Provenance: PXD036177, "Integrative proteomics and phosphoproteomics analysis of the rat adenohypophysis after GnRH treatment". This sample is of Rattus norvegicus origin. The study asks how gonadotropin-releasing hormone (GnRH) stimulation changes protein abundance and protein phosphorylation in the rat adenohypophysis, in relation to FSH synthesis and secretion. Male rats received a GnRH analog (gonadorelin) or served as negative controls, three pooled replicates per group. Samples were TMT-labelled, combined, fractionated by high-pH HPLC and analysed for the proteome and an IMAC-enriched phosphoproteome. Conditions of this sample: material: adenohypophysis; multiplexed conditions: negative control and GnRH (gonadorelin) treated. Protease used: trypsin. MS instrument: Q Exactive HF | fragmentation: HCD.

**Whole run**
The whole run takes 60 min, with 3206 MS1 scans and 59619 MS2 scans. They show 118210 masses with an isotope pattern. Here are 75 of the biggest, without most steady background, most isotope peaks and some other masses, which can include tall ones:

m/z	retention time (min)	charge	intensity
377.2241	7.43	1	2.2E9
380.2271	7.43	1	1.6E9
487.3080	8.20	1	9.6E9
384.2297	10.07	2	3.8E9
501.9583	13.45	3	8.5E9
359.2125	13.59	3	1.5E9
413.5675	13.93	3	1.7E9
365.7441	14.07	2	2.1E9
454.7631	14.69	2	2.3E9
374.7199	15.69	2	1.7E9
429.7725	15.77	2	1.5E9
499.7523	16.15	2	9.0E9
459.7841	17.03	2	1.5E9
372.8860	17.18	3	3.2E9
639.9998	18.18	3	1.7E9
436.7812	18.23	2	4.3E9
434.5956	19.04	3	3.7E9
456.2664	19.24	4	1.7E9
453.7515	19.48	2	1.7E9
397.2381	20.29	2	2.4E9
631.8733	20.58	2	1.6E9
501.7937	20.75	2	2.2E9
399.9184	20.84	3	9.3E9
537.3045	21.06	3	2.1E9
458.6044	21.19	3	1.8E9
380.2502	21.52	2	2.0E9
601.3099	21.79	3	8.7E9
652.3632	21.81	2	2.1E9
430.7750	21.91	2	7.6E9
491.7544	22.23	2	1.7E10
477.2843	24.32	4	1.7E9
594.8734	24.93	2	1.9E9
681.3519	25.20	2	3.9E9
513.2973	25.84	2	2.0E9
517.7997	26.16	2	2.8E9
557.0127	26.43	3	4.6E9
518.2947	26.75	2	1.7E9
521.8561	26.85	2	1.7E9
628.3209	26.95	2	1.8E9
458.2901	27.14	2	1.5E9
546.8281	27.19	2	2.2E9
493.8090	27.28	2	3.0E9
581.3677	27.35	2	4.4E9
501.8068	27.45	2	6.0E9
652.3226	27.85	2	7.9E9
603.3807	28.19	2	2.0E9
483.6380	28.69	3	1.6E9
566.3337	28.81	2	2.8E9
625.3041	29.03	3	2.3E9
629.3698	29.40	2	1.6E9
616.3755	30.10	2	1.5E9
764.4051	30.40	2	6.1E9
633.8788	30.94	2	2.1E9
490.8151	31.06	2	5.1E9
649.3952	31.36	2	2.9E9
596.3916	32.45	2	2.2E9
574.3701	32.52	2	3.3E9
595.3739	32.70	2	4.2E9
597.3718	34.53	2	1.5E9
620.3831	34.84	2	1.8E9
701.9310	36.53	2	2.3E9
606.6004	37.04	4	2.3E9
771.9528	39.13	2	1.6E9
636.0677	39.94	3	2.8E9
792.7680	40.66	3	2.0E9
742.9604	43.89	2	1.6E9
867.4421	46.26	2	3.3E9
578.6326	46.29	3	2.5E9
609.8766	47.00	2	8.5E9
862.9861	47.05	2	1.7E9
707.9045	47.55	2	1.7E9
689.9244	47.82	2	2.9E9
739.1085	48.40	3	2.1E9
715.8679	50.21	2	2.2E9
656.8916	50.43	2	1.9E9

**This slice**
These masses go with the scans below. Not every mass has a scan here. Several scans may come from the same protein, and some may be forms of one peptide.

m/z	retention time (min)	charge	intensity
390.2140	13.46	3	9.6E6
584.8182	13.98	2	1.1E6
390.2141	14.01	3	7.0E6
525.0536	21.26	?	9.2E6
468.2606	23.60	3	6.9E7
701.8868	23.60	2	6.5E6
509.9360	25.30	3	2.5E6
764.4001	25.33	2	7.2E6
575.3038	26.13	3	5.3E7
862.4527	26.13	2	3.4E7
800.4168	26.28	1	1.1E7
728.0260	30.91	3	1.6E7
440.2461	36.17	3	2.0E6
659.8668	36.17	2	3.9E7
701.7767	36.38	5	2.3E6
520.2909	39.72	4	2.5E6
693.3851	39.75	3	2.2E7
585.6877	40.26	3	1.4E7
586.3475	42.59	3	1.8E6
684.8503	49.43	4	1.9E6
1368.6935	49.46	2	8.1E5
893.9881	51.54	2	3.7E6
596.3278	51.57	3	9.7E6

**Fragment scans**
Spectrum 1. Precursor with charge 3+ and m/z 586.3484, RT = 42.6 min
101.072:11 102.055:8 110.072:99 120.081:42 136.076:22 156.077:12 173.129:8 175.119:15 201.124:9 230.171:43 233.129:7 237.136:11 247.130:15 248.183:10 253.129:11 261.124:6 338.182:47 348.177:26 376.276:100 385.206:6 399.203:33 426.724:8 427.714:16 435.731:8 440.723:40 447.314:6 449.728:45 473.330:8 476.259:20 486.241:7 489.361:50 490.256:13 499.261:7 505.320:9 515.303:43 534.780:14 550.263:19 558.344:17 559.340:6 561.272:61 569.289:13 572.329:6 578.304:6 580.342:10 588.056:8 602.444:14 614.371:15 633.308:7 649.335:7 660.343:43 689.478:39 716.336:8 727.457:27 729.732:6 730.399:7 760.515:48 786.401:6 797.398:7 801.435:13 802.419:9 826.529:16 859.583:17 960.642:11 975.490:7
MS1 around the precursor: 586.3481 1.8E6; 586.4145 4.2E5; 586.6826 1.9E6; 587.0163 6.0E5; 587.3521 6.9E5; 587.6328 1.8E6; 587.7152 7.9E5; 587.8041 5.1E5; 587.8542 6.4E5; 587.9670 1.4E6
Match: (tmt)-DTDVHTVASLLK(tmt)
Probability: 99%
Protein: Rho GTPase activating protein 25 (Arhgap25, A0A8I6A5M6)
Annotated peaks:
101.072 11 ?
102.055 8 ?
110.072 99 immonium H
120.081 42 ?
136.076 22 ?
156.077 12 ?
173.129 8 internal TV-CO
175.119 15 ?
201.124 9 internal TV
230.171 43 cleaved tag
233.129 7 ?
237.136 11 internal VH
247.130 15 ?
248.183 10 ?
253.129 11 ?
261.124 6 ?
338.182 47 internal VHT
348.177 26 ?
376.276 100 y1
385.206 6 ?
399.203 33 b5 2+
426.724 8 ?
427.714 16 ?
435.731 8 ?
440.723 40 b6-H2O 2+
447.314 6 ?
449.728 45 b6 2+
473.330 8 ?
476.259 20 ?
486.241 7 ?
489.361 50 y2
490.256 13 b7-H2O 2+
499.261 7 b7 2+
505.320 9 ?
515.303 43 ?
534.780 14 b8 2+
550.263 19 ?
558.344 17 ?
559.340 6 ?
561.272 61 b3
569.289 13 b9-H2O 2+
572.329 6 ?
578.304 6 ?
580.342 10 parent-H2O 3+
588.056 8 ?
602.444 14 y3
614.371 15 ?
633.308 7 ?
649.335 7 ?
660.343 43 b4
689.478 39 y4
716.336 8 ?
727.457 27 ?
729.732 6 ?
730.399 7 ?
760.515 48 y5
786.401 6 ?
797.398 7 b5
801.435 13 ?
802.419 9 ?
826.529 16 ?
859.583 17 y6
960.642 11 ?
975.490 7 ?

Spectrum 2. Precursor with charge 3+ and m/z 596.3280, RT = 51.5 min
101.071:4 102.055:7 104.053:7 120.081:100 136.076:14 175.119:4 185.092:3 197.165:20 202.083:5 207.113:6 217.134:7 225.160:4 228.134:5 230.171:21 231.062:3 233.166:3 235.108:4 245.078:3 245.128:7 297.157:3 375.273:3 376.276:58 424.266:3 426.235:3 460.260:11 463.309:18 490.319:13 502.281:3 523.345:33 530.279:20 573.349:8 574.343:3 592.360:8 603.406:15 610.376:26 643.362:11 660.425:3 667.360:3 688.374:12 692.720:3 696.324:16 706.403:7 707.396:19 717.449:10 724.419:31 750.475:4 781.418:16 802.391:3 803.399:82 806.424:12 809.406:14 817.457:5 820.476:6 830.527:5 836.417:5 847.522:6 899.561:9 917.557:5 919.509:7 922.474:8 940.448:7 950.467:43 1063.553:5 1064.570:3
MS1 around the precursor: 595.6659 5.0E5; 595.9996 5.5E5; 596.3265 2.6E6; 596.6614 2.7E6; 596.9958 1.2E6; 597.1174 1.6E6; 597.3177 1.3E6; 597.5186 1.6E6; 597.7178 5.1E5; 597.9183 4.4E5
Match: (tmt)-TEIDDFLNSFK(tmt)
Probability: 99%
Protein: Vacuolar protein sorting-associated protein 37A (Vps37a, A6JPV3)
Annotated peaks:
101.071 4 ?
102.055 7 immonium E
104.053 7 ?
120.081 100 immonium F
136.076 14 ?
175.119 4 ?
185.092 3 ?
197.165 20 ?
202.083 5 internal NS
207.113 6 internal SF-CO
217.134 7 ?
225.160 4 ?
228.134 5 internal LN
230.171 21 cleaved tag
231.062 3 internal DD
233.166 3 ?
235.108 4 internal SF
245.078 3 ?
245.128 7 ?
297.157 3 ?
375.273 3 ?
376.276 58 y1
424.266 3 ?
426.235 3 ?
460.260 11 b2
463.309 18 ?
490.319 13 ?
502.281 3 ?
523.345 33 y2
530.279 20 ?
573.349 8 b3
574.343 3 ?
592.360 8 y3-H2O
603.406 15 ?
610.376 26 y3
643.362 11 ?
660.425 3 ?
667.360 3 ?
688.374 12 b4
692.720 3 ?
696.324 16 ?
706.403 7 y4-H2O
707.396 19 y4-NH3
717.449 10 ?
724.419 31 y4
750.475 4 ?
781.418 16 ?
802.391 3 ?
803.399 82 b5
806.424 12 ?
809.406 14 ?
817.457 5 ?
820.476 6 y5-NH3
830.527 5 ?
836.417 5 ?
847.522 6 ?
899.561 9 ?
917.557 5 ?
919.509 7 ?
922.474 8 a6
940.448 7 ?
950.467 43 b6
1063.553 5 b7
1064.570 3 ?

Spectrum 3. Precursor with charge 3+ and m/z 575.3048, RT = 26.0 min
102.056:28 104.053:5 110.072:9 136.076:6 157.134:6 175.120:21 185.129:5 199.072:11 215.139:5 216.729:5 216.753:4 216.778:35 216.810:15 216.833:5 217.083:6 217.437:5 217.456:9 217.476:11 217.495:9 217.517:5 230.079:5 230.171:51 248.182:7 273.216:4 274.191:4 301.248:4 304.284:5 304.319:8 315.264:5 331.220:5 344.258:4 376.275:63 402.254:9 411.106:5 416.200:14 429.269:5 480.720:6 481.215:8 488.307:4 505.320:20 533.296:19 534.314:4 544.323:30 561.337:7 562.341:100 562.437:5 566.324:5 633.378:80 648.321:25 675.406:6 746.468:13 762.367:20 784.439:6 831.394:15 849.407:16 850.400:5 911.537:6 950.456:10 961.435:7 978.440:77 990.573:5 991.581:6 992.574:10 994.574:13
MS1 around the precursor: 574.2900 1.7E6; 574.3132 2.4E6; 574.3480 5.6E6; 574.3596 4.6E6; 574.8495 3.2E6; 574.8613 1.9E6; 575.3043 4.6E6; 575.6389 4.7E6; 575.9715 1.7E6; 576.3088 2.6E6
Match: (tmt)-TAMDNSEIAGEK(tmt)
Probability: 99%
Protein: MICOS complex subunit Mic60 (Immt, Q3KR86)
Annotated peaks:
102.056 28 immonium E
104.053 5 immonium M
110.072 9 ?
136.076 6 ?
157.134 6 internal IA-CO
175.120 21 ?
185.129 5 internal IA
199.072 11 internal SE-H2O
215.139 5 ?
216.729 5 ?
216.753 4 ?
216.778 35 ?
216.810 15 ?
216.833 5 ?
217.083 6 internal SE
217.437 5 ?
217.456 9 ?
217.476 11 ?
217.495 9 ?
217.517 5 ?
230.079 5 internal DN
230.171 51 cleaved tag
248.182 7 ?
273.216 4 ?
274.191 4 ?
301.248 4 ?
304.284 5 ?
304.319 8 ?
315.264 5 ?
331.220 5 b1
344.258 4 ?
376.275 63 y1
402.254 9 b2
411.106 5 ?
416.200 14 ?
429.269 5 ?
480.720 6 ?
481.215 8 ?
488.307 4 ?
505.320 20 y2
533.296 19 b3
534.314 4 ?
544.323 30 y3-H2O
561.337 7 ?
562.341 100 y3
562.437 5 ?
566.324 5 ?
633.378 80 y4
648.321 25 b4
675.406 6 ?
746.468 13 y5
762.367 20 b5
784.439 6 ?
831.394 15 b6-H2O
849.407 16 b6
850.400 5 ?
911.537 6 ?
950.456 10 ?
961.435 7 ?
978.440 77 b7
990.573 5 ?
991.581 6 ?
992.574 10 ?
994.574 13 ?

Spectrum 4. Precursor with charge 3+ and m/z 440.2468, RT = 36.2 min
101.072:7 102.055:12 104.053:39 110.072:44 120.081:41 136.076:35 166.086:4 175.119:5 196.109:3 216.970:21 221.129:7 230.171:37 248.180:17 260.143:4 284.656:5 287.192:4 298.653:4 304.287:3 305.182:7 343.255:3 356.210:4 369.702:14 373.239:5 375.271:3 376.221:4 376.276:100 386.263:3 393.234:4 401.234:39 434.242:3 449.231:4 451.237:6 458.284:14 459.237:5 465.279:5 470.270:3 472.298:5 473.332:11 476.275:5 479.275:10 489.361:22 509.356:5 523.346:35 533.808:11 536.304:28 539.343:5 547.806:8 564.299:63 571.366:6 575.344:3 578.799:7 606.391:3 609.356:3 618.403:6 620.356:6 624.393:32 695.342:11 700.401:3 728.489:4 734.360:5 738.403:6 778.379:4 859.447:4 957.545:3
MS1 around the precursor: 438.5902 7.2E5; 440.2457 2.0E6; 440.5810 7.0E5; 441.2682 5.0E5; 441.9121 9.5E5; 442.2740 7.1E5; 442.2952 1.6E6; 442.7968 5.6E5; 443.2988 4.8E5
Match: (tmt)-GNYMTFK(tmt)
Probability: 99%
Protein: ATP-binding cassette sub-family F member 1 (Abcf1, Q6MG08)
Annotated peaks:
101.072 7 ?
102.055 12 ?
104.053 39 immonium M
110.072 44 ?
120.081 41 immonium F
136.076 35 immonium Y
166.086 4 ?
175.119 5 ?
196.109 3 ?
216.970 21 ?
221.129 7 ?
230.171 37 cleaved tag
248.180 17 ?
260.143 4 ?
284.656 5 ?
287.192 4 b1
298.653 4 ?
304.287 3 ?
305.182 7 ?
343.255 3 ?
356.210 4 ?
369.702 14 ?
373.239 5 a2
375.271 3 ?
376.221 4 ?
376.276 100 y1
386.263 3 ?
393.234 4 ?
401.234 39 b2
434.242 3 parent-H2O 3+
449.231 4 ?
451.237 6 y5-NH3 2+
458.284 14 ?
459.237 5 ?
465.279 5 ?
470.270 3 ?
472.298 5 ?
473.332 11 ?
476.275 5 ?
479.275 10 ?
489.361 22 ?
509.356 5 ?
523.346 35 y2
533.808 11 ?
536.304 28 a3
539.343 5 ?
547.806 8 ?
564.299 63 b3
571.366 6 ?
575.344 3 ?
578.799 7 ?
606.391 3 ?
609.356 3 ?
618.403 6 ?
620.356 6 ?
624.393 32 y3
695.342 11 b4
700.401 3 ?
728.489 4 ?
734.360 5 ?
738.403 6 y4-NH3
778.379 4 b5-H2O
859.447 4 ?
957.545 3 ?

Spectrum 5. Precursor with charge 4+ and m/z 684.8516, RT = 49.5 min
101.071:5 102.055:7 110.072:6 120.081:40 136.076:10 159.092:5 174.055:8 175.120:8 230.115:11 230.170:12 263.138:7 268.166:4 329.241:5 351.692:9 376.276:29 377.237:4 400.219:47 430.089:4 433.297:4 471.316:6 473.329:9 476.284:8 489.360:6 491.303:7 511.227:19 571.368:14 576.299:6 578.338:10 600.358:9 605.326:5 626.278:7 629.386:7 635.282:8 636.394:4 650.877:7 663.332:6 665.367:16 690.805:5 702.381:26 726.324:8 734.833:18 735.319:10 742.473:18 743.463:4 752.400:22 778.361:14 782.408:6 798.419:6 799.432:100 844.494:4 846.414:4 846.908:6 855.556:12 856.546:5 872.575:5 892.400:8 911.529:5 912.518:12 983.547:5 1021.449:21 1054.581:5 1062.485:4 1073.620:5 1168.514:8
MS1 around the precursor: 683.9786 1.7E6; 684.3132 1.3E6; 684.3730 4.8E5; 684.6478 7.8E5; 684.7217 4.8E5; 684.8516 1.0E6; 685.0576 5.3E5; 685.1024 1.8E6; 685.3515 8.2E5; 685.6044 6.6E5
Match: (tmt)-VSC(cam)SDNEFTQALTAAIPPESLTR
Probability: 99%
Protein: MICOS complex subunit Mic60 (Immt, Q3KR86)
Annotated peaks:
101.071 5 immonium Q
102.055 7 immonium E
110.072 6 ?
120.081 40 immonium F
136.076 10 ?
159.092 5 ?
174.055 8 ?
175.120 8 y1
230.115 11 internal TQ
230.170 12 cleaved tag
263.138 7 ?
268.166 4 ?
329.241 5 b1
351.692 9 y6 2+
376.276 29 ?
377.237 4 ?
400.219 47 y7 2+
430.089 4 ?
433.297 4 ?
471.316 6 ?
473.329 9 ?
476.284 8 y4
489.360 6 ?
491.303 7 ?
511.227 19 ?
571.368 14 ?
576.299 6 b3
578.338 10 ?
600.358 9 ?
605.326 5 y5
626.278 7 ?
629.386 7 ?
635.282 8 ?
636.394 4 ?
650.877 7 ?
663.332 6 b4
665.367 16 ?
690.805 5 ?
702.381 26 y6
726.324 8 ?
734.833 18 ?
735.319 10 ?
742.473 18 ?
743.463 4 ?
752.400 22 ?
778.361 14 b5
782.408 6 y7-NH3
798.419 6 ?
799.432 100 y7
844.494 4 ?
846.414 4 ?
846.908 6 ?
855.556 12 ?
856.546 5 ?
872.575 5 ?
892.400 8 b6
911.529 5 ?
912.518 12 y8
983.547 5 y9
1021.449 21 b7
1054.581 5 y10
1062.485 4 ?
1073.620 5 ?
1168.514 8 b8

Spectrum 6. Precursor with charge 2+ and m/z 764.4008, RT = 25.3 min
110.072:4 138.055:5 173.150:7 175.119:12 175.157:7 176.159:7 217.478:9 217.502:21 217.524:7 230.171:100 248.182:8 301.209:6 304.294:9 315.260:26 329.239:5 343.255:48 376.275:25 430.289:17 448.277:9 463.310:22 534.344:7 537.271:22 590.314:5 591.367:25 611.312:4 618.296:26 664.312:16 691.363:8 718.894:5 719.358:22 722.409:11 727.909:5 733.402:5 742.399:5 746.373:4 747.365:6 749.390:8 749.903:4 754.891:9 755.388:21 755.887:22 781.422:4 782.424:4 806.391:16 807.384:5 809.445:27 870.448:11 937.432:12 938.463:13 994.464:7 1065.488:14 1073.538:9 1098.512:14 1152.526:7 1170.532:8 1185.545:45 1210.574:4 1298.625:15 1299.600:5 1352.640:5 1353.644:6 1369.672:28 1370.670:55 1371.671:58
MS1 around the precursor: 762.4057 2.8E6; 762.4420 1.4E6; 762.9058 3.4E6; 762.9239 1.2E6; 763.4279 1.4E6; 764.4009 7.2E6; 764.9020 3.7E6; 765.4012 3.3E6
Match: (tmt)-ISC(cam)ESMGASK(tmt)
Probability: 99%
Protein: Twisted gastrulation homolog 1 (Drosophila) (Predicted), isoform CRA_b (Twsg1, A6JRD5)
Annotated peaks:
110.072 4 ?
138.055 5 ?
173.150 7 ?
175.119 12 ?
175.157 7 ?
176.159 7 ?
217.478 9 ?
217.502 21 ?
217.524 7 ?
230.171 100 cleaved tag
248.182 8 ?
301.209 6 ?
304.294 9 ?
315.260 26 a1
329.239 5 ?
343.255 48 b1
376.275 25 y1
430.289 17 b2
448.277 9 ?
463.310 22 y2
534.344 7 y3
537.271 22 ?
590.314 5 b3
591.367 25 y4
611.312 4 ?
618.296 26 ?
664.312 16 ?
691.363 8 a4
718.894 5 ?
719.358 22 b4
722.409 11 y5
727.909 5 ?
733.402 5 ?
742.399 5 ?
746.373 4 ?
747.365 6 ?
749.390 8 ?
749.903 4 ?
754.891 9 ?
755.388 21 parent-H2O 2+
755.887 22 parent-NH3 2+
781.422 4 ?
782.424 4 ?
806.391 16 b5
807.384 5 ?
809.445 27 y6
870.448 11 ?
937.432 12 b6
938.463 13 ?
994.464 7 b7
1065.488 14 b8
1073.538 9 ?
1098.512 14 y8
1152.526 7 b9
1170.532 8 ?
1185.545 45 y9
1210.574 4 ?
1298.625 15 ?
1299.600 5 ?
1352.640 5 ?
1353.644 6 ?
1369.672 28 ?
1370.670 55 ?
1371.671 58 ?

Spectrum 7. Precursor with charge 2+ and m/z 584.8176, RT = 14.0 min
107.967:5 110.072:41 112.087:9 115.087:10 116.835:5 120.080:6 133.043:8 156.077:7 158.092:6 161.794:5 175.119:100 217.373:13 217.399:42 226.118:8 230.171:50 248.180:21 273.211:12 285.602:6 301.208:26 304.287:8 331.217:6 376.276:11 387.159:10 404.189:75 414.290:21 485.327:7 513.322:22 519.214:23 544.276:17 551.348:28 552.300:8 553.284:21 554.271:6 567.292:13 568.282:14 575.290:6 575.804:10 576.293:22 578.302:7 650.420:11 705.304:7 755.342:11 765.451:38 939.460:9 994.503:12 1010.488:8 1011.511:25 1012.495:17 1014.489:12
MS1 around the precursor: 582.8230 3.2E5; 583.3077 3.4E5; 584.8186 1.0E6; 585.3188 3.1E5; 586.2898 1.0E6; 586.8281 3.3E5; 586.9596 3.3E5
Match: (tmt)-ALHVN(deam)NDR
Probability: 99%
Protein: Pre-mRNA-processing-splicing factor 8 (Prpf8, G3V6H2)
Annotated peaks:
107.967 5 ?
110.072 41 immonium H
112.087 9 immonium R-NH3
115.087 10 ?
116.835 5 ?
120.080 6 ?
133.043 8 ?
156.077 7 ?
158.092 6 y1-NH3
161.794 5 ?
175.119 100 y1
217.373 13 ?
217.399 42 ?
226.118 8 ?
230.171 50 cleaved tag
248.180 21 ?
273.211 12 a1
285.602 6 ?
301.208 26 b1
304.287 8 ?
331.217 6 ?
376.276 11 ?
387.159 10 y3-NH3
404.189 75 y3
414.290 21 b2
485.327 7 ?
513.322 22 ?
519.214 23 y4
544.276 17 ?
551.348 28 b3
552.300 8 ?
553.284 21 ?
554.271 6 ?
567.292 13 ?
568.282 14 ?
575.290 6 ?
575.804 10 parent-H2O 2+
576.293 22 ?
578.302 7 ?
650.420 11 b4
705.304 7 ?
755.342 11 y6
765.451 38 b5
939.460 9 ?
994.503 12 b7
1010.488 8 ?
1011.511 25 ?
1012.495 17 ?
1014.489 12 ?

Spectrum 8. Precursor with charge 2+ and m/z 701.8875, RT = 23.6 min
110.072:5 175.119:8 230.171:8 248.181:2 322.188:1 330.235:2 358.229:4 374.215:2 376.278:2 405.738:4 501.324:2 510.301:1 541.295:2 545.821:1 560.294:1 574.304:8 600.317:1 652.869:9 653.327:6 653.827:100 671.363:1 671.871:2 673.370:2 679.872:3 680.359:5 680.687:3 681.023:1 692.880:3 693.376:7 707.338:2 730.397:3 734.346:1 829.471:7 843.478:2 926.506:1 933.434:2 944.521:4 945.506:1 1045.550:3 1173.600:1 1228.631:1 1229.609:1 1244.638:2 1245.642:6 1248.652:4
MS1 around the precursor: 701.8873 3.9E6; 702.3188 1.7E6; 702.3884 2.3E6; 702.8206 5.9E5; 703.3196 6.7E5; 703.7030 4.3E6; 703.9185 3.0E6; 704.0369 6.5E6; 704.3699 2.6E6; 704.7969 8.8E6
Match: (tmt)-QTDVGITHFR
Probability: 99%
Protein: Pre-mRNA-processing-splicing factor 8 (Prpf8, G3V6H2)
Annotated peaks:
110.072 5 immonium H
175.119 8 y1
230.171 8 cleaved tag
248.181 2 ?
322.188 1 y2
330.235 2 a1
358.229 4 b1
374.215 2 ?
376.278 2 ?
405.738 4 ?
501.324 2 ?
510.301 1 ?
541.295 2 b8 2+
545.821 1 ?
560.294 1 y4
574.304 8 b3
600.317 1 ?
652.869 9 ?
653.327 6 ?
653.827 100 ?
671.363 1 ?
671.871 2 ?
673.370 2 b4
679.872 3 ?
680.359 5 ?
680.687 3 ?
681.023 1 ?
692.880 3 parent-H2O 2+
693.376 7 parent-NH3 2+
707.338 2 ?
730.397 3 b5
734.346 1 ?
829.471 7 y7
843.478 2 b6
926.506 1 b7-H2O
933.434 2 ?
944.521 4 b7
945.506 1 ?
1045.550 3 y9
1173.600 1 ?
1228.631 1 ?
1229.609 1 ?
1244.638 2 ?
1245.642 6 ?
1248.652 4 ?

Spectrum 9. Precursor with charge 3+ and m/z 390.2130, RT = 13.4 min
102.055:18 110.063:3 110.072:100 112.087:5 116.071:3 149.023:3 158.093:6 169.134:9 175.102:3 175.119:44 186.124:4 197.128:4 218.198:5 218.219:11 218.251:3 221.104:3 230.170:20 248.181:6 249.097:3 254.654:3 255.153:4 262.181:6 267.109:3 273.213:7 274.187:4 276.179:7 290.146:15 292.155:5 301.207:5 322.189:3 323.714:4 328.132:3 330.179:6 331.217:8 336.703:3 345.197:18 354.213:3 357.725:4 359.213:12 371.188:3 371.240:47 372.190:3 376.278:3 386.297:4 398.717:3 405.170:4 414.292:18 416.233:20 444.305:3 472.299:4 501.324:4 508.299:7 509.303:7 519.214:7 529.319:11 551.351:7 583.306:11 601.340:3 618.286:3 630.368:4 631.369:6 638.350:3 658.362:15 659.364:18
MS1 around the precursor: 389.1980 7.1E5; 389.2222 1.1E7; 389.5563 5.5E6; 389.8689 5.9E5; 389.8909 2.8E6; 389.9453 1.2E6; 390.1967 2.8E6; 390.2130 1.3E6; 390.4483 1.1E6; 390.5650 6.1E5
The same neutral mass as scan 7, at another charge. A modification may sit on another residue here, which would move the fragments between the two sites. The peaks in common include that scan's b1, b2, b3, y1 and y4.
Match: (tmt)-ALHVNN(deam)DR
Probability: 90%
Next best: (tmt)-ALHVN(deam)NDR, 10%
The fragments leave the site open.
Protein: Pre-mRNA-processing-splicing factor 8 (Prpf8, G3V6H2)
Annotated peaks (first sequence):
102.055 18 ?
110.063 3 ?
110.072 100 immonium H
112.087 5 immonium R-NH3
116.071 3 ?
149.023 3 ?
158.093 6 y1-NH3
169.134 9 ?
175.102 3 ?
175.119 44 y1
186.124 4 ?
197.128 4 ?
218.198 5 ?
218.219 11 ?
218.251 3 ?
221.104 3 ?
230.170 20 cleaved tag
248.181 6 ?
249.097 3 ?
254.654 3 ?
255.153 4 ?
262.181 6 ?
267.109 3 ?
273.213 7 a1
274.187 4 ?
276.179 7 b3 2+
290.146 15 y2
292.155 5 ?
301.207 5 b1
322.189 3 ?
323.714 4 ?
328.132 3 ?
330.179 6 ?
331.217 8 ?
336.703 3 ?
345.197 18 ?
354.213 3 ?
357.725 4 ?
359.213 12 ?
371.188 3 ?
371.240 47 ?
372.190 3 ?
376.278 3 ?
386.297 4 a2
398.717 3 ?
405.170 4 y3
414.292 18 b2
416.233 20 ?
444.305 3 ?
472.299 4 ?
501.324 4 ?
508.299 7 ?
509.303 7 ?
519.214 7 y4
529.319 11 ?
551.351 7 b3
583.306 11 ?
601.340 3 ?
618.286 3 y5
630.368 4 ?
631.369 6 ?
638.350 3 ?
658.362 15 ?
659.364 18 ?

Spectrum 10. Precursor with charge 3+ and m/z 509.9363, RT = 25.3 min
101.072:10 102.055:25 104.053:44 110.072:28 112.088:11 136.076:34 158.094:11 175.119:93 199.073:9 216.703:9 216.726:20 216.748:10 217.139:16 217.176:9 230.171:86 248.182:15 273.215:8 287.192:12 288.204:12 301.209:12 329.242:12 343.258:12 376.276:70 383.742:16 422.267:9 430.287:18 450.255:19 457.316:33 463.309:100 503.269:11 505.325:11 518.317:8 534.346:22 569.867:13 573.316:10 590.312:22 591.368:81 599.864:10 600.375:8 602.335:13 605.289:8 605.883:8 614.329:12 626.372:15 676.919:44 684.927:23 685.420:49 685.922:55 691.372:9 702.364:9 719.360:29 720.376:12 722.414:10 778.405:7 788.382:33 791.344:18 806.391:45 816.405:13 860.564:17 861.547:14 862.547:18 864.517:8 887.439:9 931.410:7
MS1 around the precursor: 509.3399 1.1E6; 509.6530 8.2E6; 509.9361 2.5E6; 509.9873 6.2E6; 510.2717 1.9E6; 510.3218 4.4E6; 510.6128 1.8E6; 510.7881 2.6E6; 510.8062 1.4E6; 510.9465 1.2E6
Same neutral mass as scan 6, in a different charge state and at about the same time. The peaks in common include scan 6's b3, b4, b5, y1, y2, y3, y4 and y5.
Match: (tmt)-ISC(cam)ESMGASK(tmt)
Probability: 99%
Protein: Twisted gastrulation homolog 1 (Drosophila) (Predicted), isoform CRA_b (Twsg1, A6JRD5)
Annotated peaks:
101.072 10 ?
102.055 25 immonium E
104.053 44 immonium M
110.072 28 ?
112.088 11 ?
136.076 34 ?
158.094 11 ?
175.119 93 ?
199.073 9 ?
216.703 9 ?
216.726 20 ?
216.748 10 ?
217.139 16 ?
217.176 9 ?
230.171 86 cleaved tag
248.182 15 ?
273.215 8 ?
287.192 12 ?
288.204 12 ?
301.209 12 ?
329.242 12 ?
343.258 12 b1
376.276 70 y1
383.742 16 ?
422.267 9 ?
430.287 18 b2
450.255 19 ?
457.316 33 ?
463.309 100 y2
503.269 11 ?
505.325 11 ?
518.317 8 ?
534.346 22 y3
569.867 13 ?
573.316 10 ?
590.312 22 b3
591.368 81 y4
599.864 10 ?
600.375 8 ?
602.335 13 ?
605.289 8 ?
605.883 8 ?
614.329 12 ?
626.372 15 ?
676.919 44 ?
684.927 23 ?
685.420 49 ?
685.922 55 ?
691.372 9 ?
702.364 9 ?
719.360 29 b4
720.376 12 ?
722.414 10 y5
778.405 7 ?
788.382 33 b5-H2O
791.344 18 ?
806.391 45 b5
816.405 13 ?
860.564 17 ?
861.547 14 ?
862.547 18 ?
864.517 8 ?
887.439 9 ?
931.410 7 ?

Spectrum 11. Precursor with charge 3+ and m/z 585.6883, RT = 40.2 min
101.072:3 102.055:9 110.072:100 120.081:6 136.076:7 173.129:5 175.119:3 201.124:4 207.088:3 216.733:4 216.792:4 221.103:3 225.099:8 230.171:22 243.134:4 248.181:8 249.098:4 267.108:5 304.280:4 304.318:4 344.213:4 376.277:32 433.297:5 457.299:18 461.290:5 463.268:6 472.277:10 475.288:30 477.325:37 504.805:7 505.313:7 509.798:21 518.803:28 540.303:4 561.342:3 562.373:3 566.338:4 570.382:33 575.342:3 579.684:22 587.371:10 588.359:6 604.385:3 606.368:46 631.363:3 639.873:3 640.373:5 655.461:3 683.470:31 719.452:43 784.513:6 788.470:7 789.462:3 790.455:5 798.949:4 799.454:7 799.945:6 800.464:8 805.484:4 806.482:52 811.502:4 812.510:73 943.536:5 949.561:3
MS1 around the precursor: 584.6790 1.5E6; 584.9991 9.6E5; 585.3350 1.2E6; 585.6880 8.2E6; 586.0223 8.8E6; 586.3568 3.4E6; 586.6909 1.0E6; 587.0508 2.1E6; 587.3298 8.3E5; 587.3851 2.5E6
Match: (tmt)-NLLLEHSLETK(tmt)
Probability: 99%
Protein: Vacuolar protein sorting-associated protein 37A (Vps37a, A6JPV3)
Annotated peaks:
101.072 3 ?
102.055 9 immonium E
110.072 100 immonium H
120.081 6 ?
136.076 7 ?
173.129 5 internal SL-CO
175.119 3 ?
201.124 4 internal SL
207.088 3 internal HS-H2O
216.733 4 ?
216.792 4 ?
221.103 3 ?
225.099 8 internal HS
230.171 22 cleaved tag
243.134 4 internal LE
248.181 8 ?
249.098 4 internal EH-H2O
267.108 5 internal EH
304.280 4 ?
304.318 4 ?
344.213 4 b1
376.277 32 y1
433.297 5 ?
457.299 18 b2
461.290 5 ?
463.268 6 y6-H2O 2+
472.277 10 y6 2+
475.288 30 b6 2+
477.325 37 y2
504.805 7 ?
505.313 7 ?
509.798 21 b7-H2O 2+
518.803 28 b7 2+
540.303 4 ?
561.342 3 ?
562.373 3 ?
566.338 4 b8-H2O 2+
570.382 33 b3
575.342 3 b8 2+
579.684 22 parent-H2O 3+
587.371 10 ?
588.359 6 y3-H2O
604.385 3 ?
606.368 46 y3
631.363 3 b9-NH3 2+
639.873 3 b9 2+
640.373 5 ?
655.461 3 ?
683.470 31 b4
719.452 43 y4
784.513 6 a5
788.470 7 y5-H2O
789.462 3 y5-NH3
790.455 5 ?
798.949 4 ?
799.454 7 ?
799.945 6 ?
800.464 8 ?
805.484 4 ?
806.482 52 y5
811.502 4 ?
812.510 73 b5
943.536 5 y6
949.561 3 b6

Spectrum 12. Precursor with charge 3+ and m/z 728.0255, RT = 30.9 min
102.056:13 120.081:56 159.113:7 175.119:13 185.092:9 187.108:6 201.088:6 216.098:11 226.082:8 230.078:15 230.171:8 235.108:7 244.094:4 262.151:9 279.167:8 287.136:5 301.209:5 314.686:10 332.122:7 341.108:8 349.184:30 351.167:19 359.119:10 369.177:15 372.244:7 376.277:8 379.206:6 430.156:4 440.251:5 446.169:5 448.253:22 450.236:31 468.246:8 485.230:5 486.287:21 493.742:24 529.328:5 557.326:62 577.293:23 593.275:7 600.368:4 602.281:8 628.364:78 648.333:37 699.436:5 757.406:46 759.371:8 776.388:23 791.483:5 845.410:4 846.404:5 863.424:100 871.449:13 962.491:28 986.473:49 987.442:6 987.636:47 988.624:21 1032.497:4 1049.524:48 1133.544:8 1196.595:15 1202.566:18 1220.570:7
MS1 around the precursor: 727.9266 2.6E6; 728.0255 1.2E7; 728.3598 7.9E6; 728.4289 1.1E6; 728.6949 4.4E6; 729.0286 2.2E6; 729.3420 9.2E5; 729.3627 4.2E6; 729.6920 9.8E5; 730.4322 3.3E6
Match: (tmt)-AANAAENDFSVSQAEVSSR
Probability: 99%
Protein: ATP-binding cassette sub-family F member 1 (Abcf1, Q6MG08)
Annotated peaks:
102.056 13 immonium E
120.081 56 immonium F
159.113 7 internal SV-CO
175.119 13 y1
185.092 9 ?
187.108 6 internal SV
201.088 6 internal AE
216.098 11 internal SQ
226.082 8 internal EN-H2O
230.078 15 internal ND
230.171 8 cleaved tag
235.108 7 internal FS
244.094 4 internal EN
262.151 9 y2
279.167 8 ?
287.136 5 internal SQA
301.209 5 b1
314.686 10 ?
332.122 7 ?
341.108 8 internal END-H2O
349.184 30 y3
351.167 19 ?
359.119 10 internal END
369.177 15 ?
372.244 7 b2
376.277 8 ?
379.206 6 ?
430.156 4 internal AEND
440.251 5 ?
446.169 5 ?
448.253 22 y4
450.236 31 ?
468.246 8 ?
485.230 5 ?
486.287 21 b3
493.742 24 ?
529.328 5 a4
557.326 62 b4
577.293 23 y5
593.275 7 ?
600.368 4 a5
602.281 8 ?
628.364 78 b5
648.333 37 y6
699.436 5 ?
757.406 46 b6
759.371 8 y7-NH3
776.388 23 y7
791.483 5 ?
845.410 4 y8-H2O
846.404 5 y8-NH3
863.424 100 y8
871.449 13 b7
962.491 28 y9
986.473 49 b8
987.442 6 ?
987.636 47 ?
988.624 21 ?
1032.497 4 y10-NH3
1049.524 48 y10
1133.544 8 b9
1196.595 15 y11
1202.566 18 b10-H2O
1220.570 7 b10

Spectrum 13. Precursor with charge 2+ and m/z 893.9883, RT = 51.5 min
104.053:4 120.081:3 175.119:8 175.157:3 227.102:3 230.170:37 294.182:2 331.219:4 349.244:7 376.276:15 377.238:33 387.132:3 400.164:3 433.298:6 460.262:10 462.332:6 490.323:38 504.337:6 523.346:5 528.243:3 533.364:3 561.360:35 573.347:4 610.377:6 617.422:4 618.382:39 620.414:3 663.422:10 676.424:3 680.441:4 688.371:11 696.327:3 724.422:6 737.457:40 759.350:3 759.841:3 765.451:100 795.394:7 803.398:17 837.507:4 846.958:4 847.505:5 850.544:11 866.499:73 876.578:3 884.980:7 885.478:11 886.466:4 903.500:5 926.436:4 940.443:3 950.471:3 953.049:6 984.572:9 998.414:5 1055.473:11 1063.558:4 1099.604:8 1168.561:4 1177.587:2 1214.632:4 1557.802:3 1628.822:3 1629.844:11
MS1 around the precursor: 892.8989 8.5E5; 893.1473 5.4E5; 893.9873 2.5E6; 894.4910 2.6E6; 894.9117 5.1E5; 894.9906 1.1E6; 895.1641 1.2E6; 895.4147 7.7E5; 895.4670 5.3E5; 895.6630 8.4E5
The same neutral mass as scan 2, at another charge and at about the same time. Shared peaks include that scan's b4, b5, b6, b7, y1, y2, y3 and y4.
Match: (tmt)-TEIDDFLNSFK(tmt)
Probability: 99%
Protein: Vacuolar protein sorting-associated protein 37A (Vps37a, A6JPV3)
Annotated peaks:
104.053 4 ?
120.081 3 immonium F
175.119 8 ?
175.157 3 ?
227.102 3 ?
230.170 37 cleaved tag
294.182 2 ?
331.219 4 b1
349.244 7 ?
376.276 15 y1
377.238 33 ?
387.132 3 ?
400.164 3 ?
433.298 6 ?
460.262 10 b2
462.332 6 ?
490.323 38 ?
504.337 6 ?
523.346 5 y2
528.243 3 ?
533.364 3 ?
561.360 35 ?
573.347 4 b3
610.377 6 y3
617.422 4 ?
618.382 39 ?
620.414 3 ?
663.422 10 ?
676.424 3 ?
680.441 4 ?
688.371 11 b4
696.327 3 ?
724.422 6 y4
737.457 40 ?
759.350 3 ?
759.841 3 ?
765.451 100 ?
795.394 7 ?
803.398 17 b5
837.507 4 y5
846.958 4 ?
847.505 5 ?
850.544 11 ?
866.499 73 ?
876.578 3 ?
884.980 7 parent-H2O 2+
885.478 11 parent-NH3 2+
886.466 4 ?
903.500 5 ?
926.436 4 ?
940.443 3 ?
950.471 3 b6
953.049 6 ?
984.572 9 y6
998.414 5 ?
1055.473 11 ?
1063.558 4 b7
1099.604 8 y7
1168.561 4 ?
1177.587 2 ?
1214.632 4 y8
1557.802 3 ?
1628.822 3 ?
1629.844 11 ?

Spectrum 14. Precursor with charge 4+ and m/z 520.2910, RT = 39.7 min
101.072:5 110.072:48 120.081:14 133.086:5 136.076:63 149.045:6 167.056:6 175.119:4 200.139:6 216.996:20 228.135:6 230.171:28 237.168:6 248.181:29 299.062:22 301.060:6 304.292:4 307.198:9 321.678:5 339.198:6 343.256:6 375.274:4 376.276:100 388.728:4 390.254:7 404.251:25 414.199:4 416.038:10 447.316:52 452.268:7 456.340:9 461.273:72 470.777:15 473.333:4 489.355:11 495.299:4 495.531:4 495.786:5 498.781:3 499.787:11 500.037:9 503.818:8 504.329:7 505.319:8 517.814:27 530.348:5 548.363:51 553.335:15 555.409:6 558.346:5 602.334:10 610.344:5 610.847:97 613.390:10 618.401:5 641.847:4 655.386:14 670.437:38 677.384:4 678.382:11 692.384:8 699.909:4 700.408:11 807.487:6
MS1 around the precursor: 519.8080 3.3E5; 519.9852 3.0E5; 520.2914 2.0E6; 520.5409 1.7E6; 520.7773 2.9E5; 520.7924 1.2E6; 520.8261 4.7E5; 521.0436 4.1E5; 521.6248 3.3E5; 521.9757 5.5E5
Match: (tmt)-LIVDHNIADYM(ox)TAK(tmt)
Probability: 99%
Protein: Pre-mRNA-processing-splicing factor 8 (Prpf8, G3V6H2)
Annotated peaks:
101.072 5 ?
110.072 48 immonium H
120.081 14 ?
133.086 5 ?
136.076 63 immonium Y
149.045 6 ?
167.056 6 ?
175.119 4 ?
200.139 6 internal NI-CO
216.996 20 ?
228.135 6 internal NI
230.171 28 cleaved tag
237.168 6 ?
248.181 29 ?
299.062 22 ?
301.060 6 ?
304.292 4 ?
307.198 9 ?
321.678 5 ?
339.198 6 y4-H2O 2+
343.256 6 b1
375.274 4 ?
376.276 100 y1
388.728 4 ?
390.254 7 ?
404.251 25 b5 2+
414.199 4 internal NIAD
416.038 10 ?
447.316 52 y2
452.268 7 b6-H2O 2+
456.340 9 b2
461.273 72 b6 2+
470.777 15 ?
473.333 4 ?
489.355 11 ?
495.299 4 ?
495.531 4 ?
495.786 5 ?
498.781 3 ?
499.787 11 ?
500.037 9 ?
503.818 8 ?
504.329 7 ?
505.319 8 ?
517.814 27 b7 2+
530.348 5 y3-H2O
548.363 51 y3
553.335 15 b8 2+
555.409 6 b3
558.346 5 ?
602.334 10 b9-NH3 2+
610.344 5 ?
610.847 97 b9 2+
613.390 10 ?
618.401 5 ?
641.847 4 ?
655.386 14 ?
670.437 38 b4
677.384 4 y4-H2O
678.382 11 ?
692.384 8 b10 2+
699.909 4 ?
700.408 11 ?
807.487 6 b5

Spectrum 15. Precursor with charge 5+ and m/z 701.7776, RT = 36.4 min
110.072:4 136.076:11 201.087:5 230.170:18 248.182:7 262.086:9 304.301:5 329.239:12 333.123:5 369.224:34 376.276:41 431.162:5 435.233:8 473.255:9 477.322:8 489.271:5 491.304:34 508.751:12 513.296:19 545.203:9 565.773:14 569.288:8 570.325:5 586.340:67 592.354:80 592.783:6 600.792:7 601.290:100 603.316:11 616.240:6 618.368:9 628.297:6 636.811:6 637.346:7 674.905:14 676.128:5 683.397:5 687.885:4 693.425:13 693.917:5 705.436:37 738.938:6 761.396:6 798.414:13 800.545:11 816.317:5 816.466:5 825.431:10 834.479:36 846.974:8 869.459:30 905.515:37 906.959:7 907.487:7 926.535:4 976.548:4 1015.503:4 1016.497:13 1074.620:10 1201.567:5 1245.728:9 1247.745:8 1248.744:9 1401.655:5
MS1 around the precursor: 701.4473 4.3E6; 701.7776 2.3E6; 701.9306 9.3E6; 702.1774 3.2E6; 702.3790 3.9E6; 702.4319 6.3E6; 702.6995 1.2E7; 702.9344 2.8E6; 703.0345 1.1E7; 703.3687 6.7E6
Match: unidentified

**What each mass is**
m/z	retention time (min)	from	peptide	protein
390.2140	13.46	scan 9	(tmt)-ALHVNN(deam)DR (site uncertain)	Prpf8
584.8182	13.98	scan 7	(tmt)-ALHVN(deam)NDR	Prpf8
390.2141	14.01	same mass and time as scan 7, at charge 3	(tmt)-ALHVN(deam)NDR	Prpf8
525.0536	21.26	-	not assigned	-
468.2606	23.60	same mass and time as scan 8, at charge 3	(tmt)-QTDVGITHFR	Prpf8
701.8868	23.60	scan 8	(tmt)-QTDVGITHFR	Prpf8
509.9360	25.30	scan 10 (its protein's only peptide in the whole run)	(tmt)-ISC(cam)ESMGASK(tmt)	Twsg1 (rests on one peptide)
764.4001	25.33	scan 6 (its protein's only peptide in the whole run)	(tmt)-ISC(cam)ESMGASK(tmt)	Twsg1 (rests on one peptide)
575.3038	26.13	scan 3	(tmt)-TAMDNSEIAGEK(tmt)	Immt
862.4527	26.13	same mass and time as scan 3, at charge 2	(tmt)-TAMDNSEIAGEK(tmt)	Immt
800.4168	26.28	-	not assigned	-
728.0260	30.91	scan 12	(tmt)-AANAAENDFSVSQAEVSSR	Abcf1
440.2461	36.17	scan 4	(tmt)-GNYMTFK(tmt)	Abcf1
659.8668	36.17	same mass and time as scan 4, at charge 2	(tmt)-GNYMTFK(tmt)	Abcf1
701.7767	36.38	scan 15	not assigned	-
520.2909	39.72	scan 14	(tmt)-LIVDHNIADYM(ox)TAK(tmt)	Prpf8
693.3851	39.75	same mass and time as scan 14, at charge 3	(tmt)-LIVDHNIADYM(ox)TAK(tmt)	Prpf8
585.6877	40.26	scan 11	(tmt)-NLLLEHSLETK(tmt)	Vps37a
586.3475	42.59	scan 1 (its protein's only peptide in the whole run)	(tmt)-DTDVHTVASLLK(tmt)	Arhgap25 (rests on one peptide)
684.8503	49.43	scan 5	(tmt)-VSC(cam)SDNEFTQALTAAIPPESLTR	Immt
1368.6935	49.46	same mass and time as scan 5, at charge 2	(tmt)-VSC(cam)SDNEFTQALTAAIPPESLTR	Immt
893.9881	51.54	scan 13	(tmt)-TEIDDFLNSFK(tmt)	Vps37a
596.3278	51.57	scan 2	(tmt)-TEIDDFLNSFK(tmt)	Vps37a

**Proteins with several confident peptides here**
- Scans 2, 11 and 13: 2 peptides of Vacuolar protein sorting-associated protein 37A (Vps37a, A6JPV3). These scans cover residues 284-294 and 358-368 of its 398 residues.
- Scans 3 and 5: 2 peptides of MICOS complex subunit Mic60 (Immt, Q3KR86). These scans cover residues 210-221 and 553-575 of its 609 residues.
- Scans 4 and 12: 2 peptides of ATP-binding cassette sub-family F member 1 (Abcf1, Q6MG08). These scans cover residues 270-288 and 525-531 of its 839 residues.
- Scans 7, 8, 9 and 14: 3 peptides of Pre-mRNA-processing-splicing factor 8 (Prpf8, G3V6H2). These scans cover residues 999-1012, 1345-1354 and 1942-1949 of its 2335 residues.